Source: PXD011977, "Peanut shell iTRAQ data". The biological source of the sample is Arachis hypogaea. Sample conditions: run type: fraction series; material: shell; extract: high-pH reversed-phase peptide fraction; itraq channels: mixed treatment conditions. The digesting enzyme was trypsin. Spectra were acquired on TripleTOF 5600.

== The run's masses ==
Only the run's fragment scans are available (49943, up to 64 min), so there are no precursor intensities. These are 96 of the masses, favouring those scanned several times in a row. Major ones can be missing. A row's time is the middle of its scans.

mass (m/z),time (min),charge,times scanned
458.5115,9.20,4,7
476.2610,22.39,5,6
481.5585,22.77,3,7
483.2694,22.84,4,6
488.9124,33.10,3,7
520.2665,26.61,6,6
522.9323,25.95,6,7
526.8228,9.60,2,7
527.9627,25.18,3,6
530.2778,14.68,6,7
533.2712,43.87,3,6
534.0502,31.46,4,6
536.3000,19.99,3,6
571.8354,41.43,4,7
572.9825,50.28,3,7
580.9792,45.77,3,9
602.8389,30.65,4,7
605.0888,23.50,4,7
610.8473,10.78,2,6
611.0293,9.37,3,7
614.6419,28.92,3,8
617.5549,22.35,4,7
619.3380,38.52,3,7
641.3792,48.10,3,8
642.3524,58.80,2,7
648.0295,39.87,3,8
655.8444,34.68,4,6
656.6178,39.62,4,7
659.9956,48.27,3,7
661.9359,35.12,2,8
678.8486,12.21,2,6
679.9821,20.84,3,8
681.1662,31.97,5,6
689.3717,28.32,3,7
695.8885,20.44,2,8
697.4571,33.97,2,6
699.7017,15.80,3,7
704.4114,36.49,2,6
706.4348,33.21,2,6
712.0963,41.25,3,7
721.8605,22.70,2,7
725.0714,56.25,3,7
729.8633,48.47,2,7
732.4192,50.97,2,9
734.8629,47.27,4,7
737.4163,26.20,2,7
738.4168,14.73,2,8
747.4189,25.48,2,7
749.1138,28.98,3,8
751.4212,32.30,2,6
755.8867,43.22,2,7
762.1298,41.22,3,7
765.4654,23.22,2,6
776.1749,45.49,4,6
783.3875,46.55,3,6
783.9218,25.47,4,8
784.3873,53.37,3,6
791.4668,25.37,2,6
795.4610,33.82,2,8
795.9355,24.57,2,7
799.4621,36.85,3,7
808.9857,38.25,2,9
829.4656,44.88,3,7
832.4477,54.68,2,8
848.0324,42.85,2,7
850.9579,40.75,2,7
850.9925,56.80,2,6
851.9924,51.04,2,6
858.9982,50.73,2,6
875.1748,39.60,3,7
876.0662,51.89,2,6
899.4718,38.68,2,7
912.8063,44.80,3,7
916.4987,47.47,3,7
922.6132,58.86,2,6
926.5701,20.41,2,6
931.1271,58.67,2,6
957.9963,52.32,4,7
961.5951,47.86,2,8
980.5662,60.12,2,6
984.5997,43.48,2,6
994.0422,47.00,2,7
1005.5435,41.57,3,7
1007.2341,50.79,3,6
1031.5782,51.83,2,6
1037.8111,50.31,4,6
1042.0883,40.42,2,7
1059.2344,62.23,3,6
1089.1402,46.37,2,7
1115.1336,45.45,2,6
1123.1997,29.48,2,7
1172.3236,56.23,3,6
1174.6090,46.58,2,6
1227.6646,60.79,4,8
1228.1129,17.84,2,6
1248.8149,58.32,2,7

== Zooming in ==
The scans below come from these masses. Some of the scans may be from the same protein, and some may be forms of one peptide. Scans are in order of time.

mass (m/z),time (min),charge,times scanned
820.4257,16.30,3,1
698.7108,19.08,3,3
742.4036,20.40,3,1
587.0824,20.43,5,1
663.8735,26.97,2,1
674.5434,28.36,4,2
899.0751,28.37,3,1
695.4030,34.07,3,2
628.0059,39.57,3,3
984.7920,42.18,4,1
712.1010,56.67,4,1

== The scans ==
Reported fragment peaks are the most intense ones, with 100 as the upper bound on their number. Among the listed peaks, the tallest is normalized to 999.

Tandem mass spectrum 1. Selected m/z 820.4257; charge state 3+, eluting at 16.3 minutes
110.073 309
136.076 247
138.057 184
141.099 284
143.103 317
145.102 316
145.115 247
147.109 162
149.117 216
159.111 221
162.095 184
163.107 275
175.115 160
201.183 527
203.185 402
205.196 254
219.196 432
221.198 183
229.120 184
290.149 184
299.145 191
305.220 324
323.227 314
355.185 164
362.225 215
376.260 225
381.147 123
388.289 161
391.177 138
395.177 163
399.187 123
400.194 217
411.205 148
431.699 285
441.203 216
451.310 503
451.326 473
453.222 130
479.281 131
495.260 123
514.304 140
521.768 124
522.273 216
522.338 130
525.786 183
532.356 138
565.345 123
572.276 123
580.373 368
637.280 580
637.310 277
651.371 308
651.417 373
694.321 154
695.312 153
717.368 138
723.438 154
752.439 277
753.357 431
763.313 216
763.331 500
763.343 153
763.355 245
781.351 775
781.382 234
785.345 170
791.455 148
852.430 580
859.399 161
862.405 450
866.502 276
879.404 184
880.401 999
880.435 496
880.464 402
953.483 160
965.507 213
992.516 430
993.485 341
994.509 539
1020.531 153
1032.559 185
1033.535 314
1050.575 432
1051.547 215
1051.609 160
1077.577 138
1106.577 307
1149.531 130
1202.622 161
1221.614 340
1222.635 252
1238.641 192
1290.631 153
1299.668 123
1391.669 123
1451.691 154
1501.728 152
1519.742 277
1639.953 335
Marked peaks: 451.326 (y1 +K[iTRAQ8plex]), 752.439 (y4 +TAE), 866.502 (y5 +N), 1050.575 (y7 +PS), 525.786 (y7^2), 1238.641 (y9 +ST), 522.273 (b2 +[iTRAQ8plex]-GC[Carbamidomethyl]), 637.280 (b3 +D), 694.321 (b4 +G), 781.351 (b5 +S), 880.401 (b6 +V), 993.485 (b7 +L), 1106.577 (b8 +L), 1221.614 (b9 +D), 1032.559 (y7-H2O), 1033.535 (y7-NH3), 763.331 (b5-H2O), 862.405 (b6-H2O), 1290.631 (b10-H2O), 1391.669 (b11-H2O), 965.507 (a7)
Rank 1: [iTRAQ8plex]-GC[Carbamidomethyl]DGSVLLDSTPSNTAEK[iTRAQ8plex]
Estimated confidence: 99%

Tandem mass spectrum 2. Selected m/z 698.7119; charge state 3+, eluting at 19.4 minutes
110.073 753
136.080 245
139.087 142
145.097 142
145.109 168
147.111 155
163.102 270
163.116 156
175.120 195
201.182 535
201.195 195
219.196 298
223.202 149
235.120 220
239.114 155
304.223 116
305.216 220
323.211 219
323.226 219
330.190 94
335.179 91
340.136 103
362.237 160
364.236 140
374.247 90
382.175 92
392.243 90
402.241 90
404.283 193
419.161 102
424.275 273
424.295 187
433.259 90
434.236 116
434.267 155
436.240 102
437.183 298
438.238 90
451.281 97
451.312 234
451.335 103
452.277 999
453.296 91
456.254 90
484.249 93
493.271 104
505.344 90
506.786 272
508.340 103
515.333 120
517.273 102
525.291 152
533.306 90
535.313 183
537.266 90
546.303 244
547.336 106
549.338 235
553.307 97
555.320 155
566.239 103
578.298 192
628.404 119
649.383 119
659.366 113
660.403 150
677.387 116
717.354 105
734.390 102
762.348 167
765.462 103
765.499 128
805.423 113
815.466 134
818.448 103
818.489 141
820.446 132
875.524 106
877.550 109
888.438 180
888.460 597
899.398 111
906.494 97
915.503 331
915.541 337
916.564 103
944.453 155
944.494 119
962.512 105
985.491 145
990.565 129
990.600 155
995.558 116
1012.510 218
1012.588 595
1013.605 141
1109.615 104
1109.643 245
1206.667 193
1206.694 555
Marked peaks: 175.120 (y1 +R), 660.403 (y6), 818.489 (y8 +GT), 915.541 (y9 +P), 1012.588 (y10 +P), 506.786 (y10^2), 1109.643 (y11 +P), 555.320 (y11^2), 1206.694 (y12 +P), 452.277 (b1 +[iTRAQ8plex]-F), 549.338 (b2 +P), 888.460 (b5 +HSD), 985.491 (b6 +P), 995.558 (y10-NH3), 484.249 (b6-H2O^2), 424.295 (a1), 437.183 (internal PHSD), 110.073 (imm H), 305.216 (intact tag)
Rank 1: [iTRAQ8plex]-FPHSDPPPPGTLSLTAR
Estimated confidence: 99%

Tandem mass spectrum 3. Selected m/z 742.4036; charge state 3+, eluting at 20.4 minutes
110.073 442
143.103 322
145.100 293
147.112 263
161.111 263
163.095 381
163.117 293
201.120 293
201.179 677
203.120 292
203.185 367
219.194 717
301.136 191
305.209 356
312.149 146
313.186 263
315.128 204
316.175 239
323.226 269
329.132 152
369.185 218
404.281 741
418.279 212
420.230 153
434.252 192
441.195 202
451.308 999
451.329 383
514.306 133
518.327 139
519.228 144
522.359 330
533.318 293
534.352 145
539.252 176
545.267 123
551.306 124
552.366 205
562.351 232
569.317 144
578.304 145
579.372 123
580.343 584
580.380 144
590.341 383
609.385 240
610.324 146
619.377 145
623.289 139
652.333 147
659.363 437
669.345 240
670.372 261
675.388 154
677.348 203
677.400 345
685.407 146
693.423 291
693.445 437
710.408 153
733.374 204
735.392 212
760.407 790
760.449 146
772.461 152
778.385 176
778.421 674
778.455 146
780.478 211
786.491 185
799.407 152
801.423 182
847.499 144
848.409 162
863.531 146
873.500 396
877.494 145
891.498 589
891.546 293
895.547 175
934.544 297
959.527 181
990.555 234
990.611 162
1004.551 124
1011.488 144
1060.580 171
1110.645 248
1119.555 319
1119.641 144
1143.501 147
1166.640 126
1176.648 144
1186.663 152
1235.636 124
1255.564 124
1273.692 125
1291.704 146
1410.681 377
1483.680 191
Marked peaks: 693.445 (y3 +LEK[iTRAQ8plex]), 780.478 (y4 +S), 934.544 (y6 +GP), 1235.636 (y9 +EGD), 404.281 (b1 +[iTRAQ8plex]-V), 533.318 (b2 +E), 590.341 (b3 +G), 778.421 (b5 +ST), 891.498 (b6 +L), 1119.641 (b8 +VE), 1176.648 (b9 +G), 659.363 (b4-H2O), 760.407 (b5-H2O), 873.500 (b6-H2O), 562.351 (a3), 305.209 (intact tag)
Rank 1: [iTRAQ8plex]-VEGSTLVEGDGPSLEK[iTRAQ8plex]
Estimated confidence: 99%

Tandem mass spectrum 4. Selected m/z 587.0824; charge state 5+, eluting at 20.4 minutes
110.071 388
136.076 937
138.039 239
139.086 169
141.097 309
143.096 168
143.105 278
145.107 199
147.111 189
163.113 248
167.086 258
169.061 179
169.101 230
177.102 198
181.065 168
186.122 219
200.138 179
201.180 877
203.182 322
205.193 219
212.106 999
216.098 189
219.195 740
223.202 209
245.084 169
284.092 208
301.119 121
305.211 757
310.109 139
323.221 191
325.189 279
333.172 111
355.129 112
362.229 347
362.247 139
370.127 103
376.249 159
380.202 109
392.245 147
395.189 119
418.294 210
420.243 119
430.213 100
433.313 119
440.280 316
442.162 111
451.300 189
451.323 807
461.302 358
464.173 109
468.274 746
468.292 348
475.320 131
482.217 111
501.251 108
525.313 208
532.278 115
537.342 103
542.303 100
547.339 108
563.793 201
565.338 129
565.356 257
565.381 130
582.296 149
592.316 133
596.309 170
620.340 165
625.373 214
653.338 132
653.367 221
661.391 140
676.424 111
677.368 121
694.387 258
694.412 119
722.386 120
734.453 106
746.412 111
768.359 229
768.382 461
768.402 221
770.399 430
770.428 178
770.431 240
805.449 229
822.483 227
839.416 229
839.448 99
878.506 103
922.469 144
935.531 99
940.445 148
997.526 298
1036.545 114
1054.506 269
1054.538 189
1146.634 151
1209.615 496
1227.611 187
Marked peaks: 451.323 (y1 +K[iTRAQ8plex]), 362.229 (b1 +[iTRAQ8plex]-G), 461.302 (b2 +V), 770.399 (b5 +HGD), 997.526 (b7 +LN), 563.793 (b8^2 +E), 1227.611 (b9 +T), 325.189 (y3-NH3^2), 1209.615 (b9-H2O), 433.313 (a2), 310.109 (internal HGD), 110.071 (imm H), 136.076 (imm Y), 305.211 (intact tag)
Rank 1: [iTRAQ8plex]-GVHGDLNETYFVGNVDEDSQK[iTRAQ8plex]
Estimated confidence: 90%

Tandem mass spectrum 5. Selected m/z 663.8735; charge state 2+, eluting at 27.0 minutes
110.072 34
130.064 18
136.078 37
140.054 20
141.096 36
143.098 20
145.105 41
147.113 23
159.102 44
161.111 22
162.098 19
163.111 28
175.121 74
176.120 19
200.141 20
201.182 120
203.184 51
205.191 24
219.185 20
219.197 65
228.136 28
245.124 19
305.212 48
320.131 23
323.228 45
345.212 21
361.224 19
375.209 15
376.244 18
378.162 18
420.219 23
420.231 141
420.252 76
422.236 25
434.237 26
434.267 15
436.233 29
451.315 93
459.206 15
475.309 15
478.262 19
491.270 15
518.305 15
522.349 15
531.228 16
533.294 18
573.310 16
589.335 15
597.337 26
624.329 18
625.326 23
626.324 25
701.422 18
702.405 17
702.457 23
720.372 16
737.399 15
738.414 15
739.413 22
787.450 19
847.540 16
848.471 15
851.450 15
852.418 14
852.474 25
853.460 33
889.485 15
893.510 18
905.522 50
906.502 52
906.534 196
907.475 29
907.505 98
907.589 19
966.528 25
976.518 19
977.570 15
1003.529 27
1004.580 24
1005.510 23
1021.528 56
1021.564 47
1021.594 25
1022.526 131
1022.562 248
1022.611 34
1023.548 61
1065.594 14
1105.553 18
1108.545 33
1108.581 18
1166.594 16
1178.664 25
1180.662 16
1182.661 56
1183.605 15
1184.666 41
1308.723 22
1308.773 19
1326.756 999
Marked peaks: nothing assigned
Rank 1: no confident match

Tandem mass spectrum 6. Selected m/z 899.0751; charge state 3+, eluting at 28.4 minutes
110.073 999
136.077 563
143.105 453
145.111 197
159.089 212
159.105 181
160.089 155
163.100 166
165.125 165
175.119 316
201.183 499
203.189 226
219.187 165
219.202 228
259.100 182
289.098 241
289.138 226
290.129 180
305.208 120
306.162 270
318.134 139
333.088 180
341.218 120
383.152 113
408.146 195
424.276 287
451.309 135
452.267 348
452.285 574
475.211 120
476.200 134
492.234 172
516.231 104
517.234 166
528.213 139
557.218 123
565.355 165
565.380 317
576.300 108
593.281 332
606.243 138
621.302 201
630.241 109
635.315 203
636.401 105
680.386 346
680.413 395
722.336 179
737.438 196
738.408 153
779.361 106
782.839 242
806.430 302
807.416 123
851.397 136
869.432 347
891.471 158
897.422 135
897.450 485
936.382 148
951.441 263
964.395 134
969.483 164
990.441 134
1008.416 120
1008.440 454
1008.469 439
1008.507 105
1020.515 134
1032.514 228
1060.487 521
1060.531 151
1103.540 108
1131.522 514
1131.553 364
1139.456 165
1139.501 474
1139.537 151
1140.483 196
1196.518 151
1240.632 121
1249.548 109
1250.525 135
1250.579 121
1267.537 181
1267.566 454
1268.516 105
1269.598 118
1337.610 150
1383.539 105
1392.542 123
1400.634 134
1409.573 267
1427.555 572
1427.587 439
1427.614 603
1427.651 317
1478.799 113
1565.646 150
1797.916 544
Marked peaks: 175.119 (y1 +R), 306.162 (y2 +M), 492.234 (y3 +W), 593.281 (y4 +T), 722.336 (y5 +E), 951.441 (y7 +TQ), 1008.469 (y8 +G), 1139.501 (y9 +M), 1267.566 (y10 +Q), 1427.587 (y11 +C[Carbamidomethyl]), 782.839 (y12^2 +H), 1008.416 (y16^2), 452.285 (b1 +[iTRAQ8plex]-F), 565.355 (b2 +I), 680.386 (b3 +D), 897.450 (b5 +GC[Carbamidomethyl]), 1060.487 (b6 +Y), 1131.553 (b7 +A), 289.138 (y2-NH3), 475.211 (y3-NH3), 990.441 (y8-H2O), 1249.548 (y10-H2O), 1250.525 (y10-NH3), 1409.573 (y11-H2O), 1250.579 (b8-H2O), 1032.514 (a6), 333.088 (internal DGC[Carbamidomethyl]), 110.073 (imm H), 136.077 (imm Y), 159.089 (imm W)
Rank 1: [iTRAQ8plex]-FIDGC[Carbamidomethyl]YAHC[Carbamidomethyl]QMGTQETWMR
Estimated confidence: 99%

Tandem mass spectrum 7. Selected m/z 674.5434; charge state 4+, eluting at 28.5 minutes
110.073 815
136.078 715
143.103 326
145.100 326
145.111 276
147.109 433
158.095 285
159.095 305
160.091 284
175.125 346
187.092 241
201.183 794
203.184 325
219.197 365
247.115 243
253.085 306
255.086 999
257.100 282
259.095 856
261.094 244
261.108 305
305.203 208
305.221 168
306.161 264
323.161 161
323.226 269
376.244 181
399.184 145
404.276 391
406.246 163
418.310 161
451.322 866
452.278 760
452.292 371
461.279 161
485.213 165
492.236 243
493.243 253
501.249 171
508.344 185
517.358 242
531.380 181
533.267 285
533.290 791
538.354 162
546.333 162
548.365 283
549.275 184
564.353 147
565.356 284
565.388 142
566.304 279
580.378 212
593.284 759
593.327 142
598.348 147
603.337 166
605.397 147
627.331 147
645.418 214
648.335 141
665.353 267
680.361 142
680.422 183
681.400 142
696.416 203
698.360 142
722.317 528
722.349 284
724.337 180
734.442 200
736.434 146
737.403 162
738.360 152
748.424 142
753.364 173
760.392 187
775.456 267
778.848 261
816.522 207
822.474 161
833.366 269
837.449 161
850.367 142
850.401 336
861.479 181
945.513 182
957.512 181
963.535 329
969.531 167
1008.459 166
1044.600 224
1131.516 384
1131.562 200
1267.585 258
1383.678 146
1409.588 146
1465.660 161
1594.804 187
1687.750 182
The same neutral mass as scan 6, in a different charge state and at about the same time. Recurring here: scan 6's b1, b2, b7, y2, y3, y4 and y8.
Marked peaks: 306.161 (y2 +MR), 492.236 (y3 +W), 593.284 (y4 +T), 722.317 (y5 +E), 850.401 (y6 +Q), 1008.459 (y8 +GT), 452.278 (b1 +[iTRAQ8plex]-F), 565.356 (b2 +I), 737.403 (b4 +DG), 1131.562 (b7 +C[Carbamidomethyl]YA), 778.848 (b10^2 +HC[Carbamidomethyl]Q), 1687.750 (b11 +M), 158.095 (y1-NH3), 833.366 (y6-NH3), 1409.588 (y11-H2O), 110.073 (imm H), 136.078 (imm Y)
Rank 1: [iTRAQ8plex]-FIDGC[Carbamidomethyl]YAHC[Carbamidomethyl]QMGTQETWMR
Estimated confidence: 99%

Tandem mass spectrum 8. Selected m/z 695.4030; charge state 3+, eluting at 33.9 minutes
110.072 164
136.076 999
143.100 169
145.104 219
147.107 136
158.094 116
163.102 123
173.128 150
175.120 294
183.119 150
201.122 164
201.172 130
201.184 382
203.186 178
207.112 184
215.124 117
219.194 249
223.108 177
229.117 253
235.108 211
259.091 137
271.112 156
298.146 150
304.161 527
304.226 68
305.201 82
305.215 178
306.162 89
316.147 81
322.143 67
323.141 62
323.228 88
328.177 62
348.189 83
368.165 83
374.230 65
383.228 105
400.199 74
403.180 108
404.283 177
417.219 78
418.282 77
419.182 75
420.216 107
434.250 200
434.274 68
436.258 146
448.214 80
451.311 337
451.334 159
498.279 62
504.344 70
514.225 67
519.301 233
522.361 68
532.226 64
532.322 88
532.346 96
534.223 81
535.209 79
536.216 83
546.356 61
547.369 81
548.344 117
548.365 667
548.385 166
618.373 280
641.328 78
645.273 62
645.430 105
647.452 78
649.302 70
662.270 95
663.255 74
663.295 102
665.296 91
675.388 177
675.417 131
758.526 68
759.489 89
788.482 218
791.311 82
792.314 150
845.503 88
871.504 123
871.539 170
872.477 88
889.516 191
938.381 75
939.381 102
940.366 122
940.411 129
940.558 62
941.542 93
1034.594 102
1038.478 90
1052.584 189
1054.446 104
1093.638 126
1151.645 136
Marked peaks: 451.311 (y1 +K[iTRAQ8plex]), 548.365 (y2 +P), 404.283 (b1 +[iTRAQ8plex]-V), 519.301 (b2 +D), 618.373 (b3 +V), 675.388 (b4 +G), 788.482 (b5 +L), 889.516 (b6 +T), 1052.584 (b7 +Y), 1151.645 (b8 +V), 871.504 (b6-H2O), 136.076 (imm Y)
Rank 1: [iTRAQ8plex]-VDVGLTYVQSAVPK[iTRAQ8plex]
Estimated confidence: 99%

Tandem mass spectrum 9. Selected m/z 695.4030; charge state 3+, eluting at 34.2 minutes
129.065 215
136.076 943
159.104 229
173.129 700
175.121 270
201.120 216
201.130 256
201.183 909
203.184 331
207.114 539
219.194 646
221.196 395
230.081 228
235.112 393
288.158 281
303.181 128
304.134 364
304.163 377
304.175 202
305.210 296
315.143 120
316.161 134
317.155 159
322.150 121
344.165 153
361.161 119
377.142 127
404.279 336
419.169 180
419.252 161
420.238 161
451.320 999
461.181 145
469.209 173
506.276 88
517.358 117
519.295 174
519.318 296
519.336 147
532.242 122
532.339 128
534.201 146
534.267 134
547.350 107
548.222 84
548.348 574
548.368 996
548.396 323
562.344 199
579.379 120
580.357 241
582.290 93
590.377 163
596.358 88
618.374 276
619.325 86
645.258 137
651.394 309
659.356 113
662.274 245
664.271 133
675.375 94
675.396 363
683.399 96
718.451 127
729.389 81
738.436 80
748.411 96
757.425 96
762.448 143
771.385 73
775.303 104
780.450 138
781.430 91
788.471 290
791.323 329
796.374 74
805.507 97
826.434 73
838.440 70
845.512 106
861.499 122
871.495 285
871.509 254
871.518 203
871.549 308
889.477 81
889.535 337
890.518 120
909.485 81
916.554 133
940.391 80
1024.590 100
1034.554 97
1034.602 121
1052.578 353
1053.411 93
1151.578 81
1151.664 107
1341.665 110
Same precursor as scan 8 and at about the same time. Recurring here: scan 8's b3, b4, b5, b6, b7, b8, y1 and y2.
Marked peaks: 451.320 (y1 +K[iTRAQ8plex]), 548.368 (y2 +P), 805.507 (y5 +SAV), 404.279 (b1 +[iTRAQ8plex]-V), 618.374 (b3 +DV), 675.396 (b4 +G), 788.471 (b5 +L), 889.535 (b6 +T), 1052.578 (b7 +Y), 1151.664 (b8 +V), 916.554 (y6-NH3), 871.518 (b6-H2O), 1034.602 (b7-H2O), 590.377 (a3), 1024.590 (a7), 136.076 (imm Y), 305.210 (intact tag)
Rank 1: [iTRAQ8plex]-VDVGLTYVQSAVPK[iTRAQ8plex]
Estimated confidence: 99%

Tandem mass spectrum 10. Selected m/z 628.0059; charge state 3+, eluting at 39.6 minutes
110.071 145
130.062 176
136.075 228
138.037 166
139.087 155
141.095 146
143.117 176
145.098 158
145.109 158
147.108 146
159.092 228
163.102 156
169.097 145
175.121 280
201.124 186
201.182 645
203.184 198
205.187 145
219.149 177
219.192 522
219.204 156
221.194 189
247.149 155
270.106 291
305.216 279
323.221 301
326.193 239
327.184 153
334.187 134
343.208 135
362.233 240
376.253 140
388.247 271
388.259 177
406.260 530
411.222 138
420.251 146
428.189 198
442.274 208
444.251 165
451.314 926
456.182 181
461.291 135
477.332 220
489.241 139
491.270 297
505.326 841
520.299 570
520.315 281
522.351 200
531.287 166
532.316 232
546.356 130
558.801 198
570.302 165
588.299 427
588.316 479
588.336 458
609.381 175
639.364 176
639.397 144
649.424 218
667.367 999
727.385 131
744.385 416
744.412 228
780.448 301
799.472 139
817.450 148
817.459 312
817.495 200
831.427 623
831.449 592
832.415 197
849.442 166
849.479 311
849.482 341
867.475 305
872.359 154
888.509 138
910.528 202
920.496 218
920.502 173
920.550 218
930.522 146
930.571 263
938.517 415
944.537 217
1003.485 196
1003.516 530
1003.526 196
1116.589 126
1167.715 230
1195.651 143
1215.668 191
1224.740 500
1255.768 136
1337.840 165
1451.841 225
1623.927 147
Marked peaks: 175.121 (y1 +R), 343.208 (y3 +PA), 444.251 (y4 +T), 531.287 (y5 +S), 588.316 (y6 +G), 744.412 (y8 +GV), 831.427 (y9 +S), 1215.668 (y13), 406.260 (b1 +[iTRAQ8plex]-T), 520.299 (b2 +N), 667.367 (b3 +F), 780.448 (b4 +L), 867.475 (b5 +S), 938.517 (b6 +A), 1195.651 (b9 +LSG), 570.302 (y6-H2O), 727.385 (y8-NH3), 849.479 (b5-H2O), 920.502 (b6-H2O), 639.364 (a3), 910.528 (a6)
Rank 1: [iTRAQ8plex]-TNFLSALSGVGSTPAR
Estimated confidence: 99%

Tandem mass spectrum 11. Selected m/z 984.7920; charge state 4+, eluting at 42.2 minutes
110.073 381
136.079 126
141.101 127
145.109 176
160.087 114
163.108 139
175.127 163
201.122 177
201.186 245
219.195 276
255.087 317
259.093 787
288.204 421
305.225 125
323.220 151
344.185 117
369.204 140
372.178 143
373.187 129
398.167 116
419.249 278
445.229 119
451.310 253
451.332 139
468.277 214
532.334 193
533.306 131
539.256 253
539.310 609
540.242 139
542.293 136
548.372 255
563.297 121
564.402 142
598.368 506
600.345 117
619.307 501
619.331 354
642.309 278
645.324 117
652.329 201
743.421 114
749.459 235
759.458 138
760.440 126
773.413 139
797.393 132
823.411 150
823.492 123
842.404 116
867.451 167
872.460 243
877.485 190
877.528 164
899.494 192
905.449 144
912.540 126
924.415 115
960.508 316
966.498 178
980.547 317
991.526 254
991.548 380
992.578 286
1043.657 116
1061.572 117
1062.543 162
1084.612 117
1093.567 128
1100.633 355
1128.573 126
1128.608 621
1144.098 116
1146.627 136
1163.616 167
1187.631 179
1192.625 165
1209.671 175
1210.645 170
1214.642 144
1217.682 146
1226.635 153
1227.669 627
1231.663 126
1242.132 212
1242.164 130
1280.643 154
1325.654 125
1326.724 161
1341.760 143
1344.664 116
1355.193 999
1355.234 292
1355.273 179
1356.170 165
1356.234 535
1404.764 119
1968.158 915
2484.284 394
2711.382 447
Marked peaks: 288.204 (y2 +LR), 960.508 (y8), 1061.572 (y9 +T), 899.494 (y15^2), 1144.098 (y20^2), 1242.164 (y22^2 +PV), 1355.193 (y24^2 +PE), 1404.764 (y25^2 +V), 468.277 (b1 +[iTRAQ8plex]-Y), 539.310 (b2 +A), 749.459 (b4 +PL), 991.548 (b6 +QN), 1128.608 (b7 +H), 1227.669 (b8 +V), 1209.671 (b8-H2O), 1210.645 (b8-NH3), 110.073 (imm H)
Rank 1: [iTRAQ8plex]-YAPLQNHVPEPVVSSTDRQPLLETPGEIFELR
Estimated confidence: 90%

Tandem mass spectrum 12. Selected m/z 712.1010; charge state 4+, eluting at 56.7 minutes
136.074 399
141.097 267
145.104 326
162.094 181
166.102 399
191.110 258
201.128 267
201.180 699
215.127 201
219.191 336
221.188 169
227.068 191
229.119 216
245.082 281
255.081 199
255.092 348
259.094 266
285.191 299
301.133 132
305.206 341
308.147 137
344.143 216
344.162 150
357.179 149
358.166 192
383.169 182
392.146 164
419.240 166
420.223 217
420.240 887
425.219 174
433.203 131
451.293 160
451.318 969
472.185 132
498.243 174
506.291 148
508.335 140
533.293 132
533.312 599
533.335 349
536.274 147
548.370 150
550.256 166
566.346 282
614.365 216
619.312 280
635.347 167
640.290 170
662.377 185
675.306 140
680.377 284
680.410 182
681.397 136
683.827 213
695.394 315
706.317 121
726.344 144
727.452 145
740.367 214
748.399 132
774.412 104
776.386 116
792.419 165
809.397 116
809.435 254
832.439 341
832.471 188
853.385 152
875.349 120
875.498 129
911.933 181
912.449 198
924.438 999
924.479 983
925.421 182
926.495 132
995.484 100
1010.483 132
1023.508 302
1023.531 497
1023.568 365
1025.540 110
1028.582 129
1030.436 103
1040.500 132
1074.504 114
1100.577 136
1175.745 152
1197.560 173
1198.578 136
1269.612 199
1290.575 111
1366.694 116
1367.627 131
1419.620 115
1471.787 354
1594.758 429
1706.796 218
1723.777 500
Marked peaks: 451.318 (y1 +K[iTRAQ8plex]), 566.346 (y2 +D), 695.394 (y3 +E), 832.439 (y4 +H), 619.312 (y7^2 +NQY), 683.827 (y8^2 +E), 740.367 (y9^2 +L), 1594.758 (y10 +D), 1723.777 (y11 +E), 911.933 (y12^2 +V), 809.397 (y17^3), 420.240 (b1 +[iTRAQ8plex]-D), 809.435 (b4 +LFE), 924.479 (b5 +D), 1023.531 (b6 +V), 1366.694 (b9 +VED), 675.306 (y8-NH3^2), 1706.796 (y11-NH3), 853.385 (y11-H2O^2), 1010.483 (y14-NH3^2), 1074.504 (y15-H2O^2), 662.377 (b3-H2O), 344.143 (internal EDV), 357.179 (internal LEN), 392.146 (internal FED), 136.074 (imm Y)
Rank 1: [iTRAQ8plex]-DLFEDVVEDLENQYHEDK[iTRAQ8plex]
Estimated confidence: 99%

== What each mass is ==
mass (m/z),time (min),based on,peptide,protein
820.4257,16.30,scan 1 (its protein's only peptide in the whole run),[iTRAQ8plex]-GC[Carbamidomethyl]DGSVLLDSTPSNTAEK[iTRAQ8plex],Peroxidase (A0A444X4F6) (rests on one peptide)
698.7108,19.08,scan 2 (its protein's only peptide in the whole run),[iTRAQ8plex]-FPHSDPPPPGTLSLTAR,Glycosyltransferase (A0A6B9V2A3) (rests on one peptide)
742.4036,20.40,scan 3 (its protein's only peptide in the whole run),[iTRAQ8plex]-VEGSTLVEGDGPSLEK[iTRAQ8plex],SAP domain-containing protein (A0A444ZXE2) (rests on one peptide)
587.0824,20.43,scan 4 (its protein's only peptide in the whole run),[iTRAQ8plex]-GVHGDLNETYFVGNVDEDSQK[iTRAQ8plex],Methionine aminopeptidase (A0A445E755) (rests on one peptide)
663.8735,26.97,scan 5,unlabelled,-
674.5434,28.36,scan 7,[iTRAQ8plex]-FIDGC[Carbamidomethyl]YAHC[Carbamidomethyl]QMGTQETWMR,Pectin acetylesterase (A0A445ETU5)
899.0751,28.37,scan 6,[iTRAQ8plex]-FIDGC[Carbamidomethyl]YAHC[Carbamidomethyl]QMGTQETWMR,Pectin acetylesterase (A0A445ETU5)
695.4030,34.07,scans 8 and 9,[iTRAQ8plex]-VDVGLTYVQSAVPK[iTRAQ8plex],Pectin acetylesterase (A0A445ETU5)
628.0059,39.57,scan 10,[iTRAQ8plex]-TNFLSALSGVGSTPAR,Pectin acetylesterase (A0A445ETU5)
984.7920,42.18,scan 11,[iTRAQ8plex]-YAPLQNHVPEPVVSSTDRQPLLETPGEIFELR,Cupin type-2 domain-containing protein (A0A445ARW1)
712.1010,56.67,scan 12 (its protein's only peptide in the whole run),[iTRAQ8plex]-DLFEDVVEDLENQYHEDK[iTRAQ8plex],Pre-mRNA-processing protein (A0A444YVX5) (rests on one peptide)

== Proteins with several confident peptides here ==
- Scans 6, 7, 8, 9 and 10: 3 peptides of Pectin acetylesterase (Ahy_A01g003776, A0A445ETU5). These scans cover residues 93-106, 380-395 and 398-416 of its 466 residues.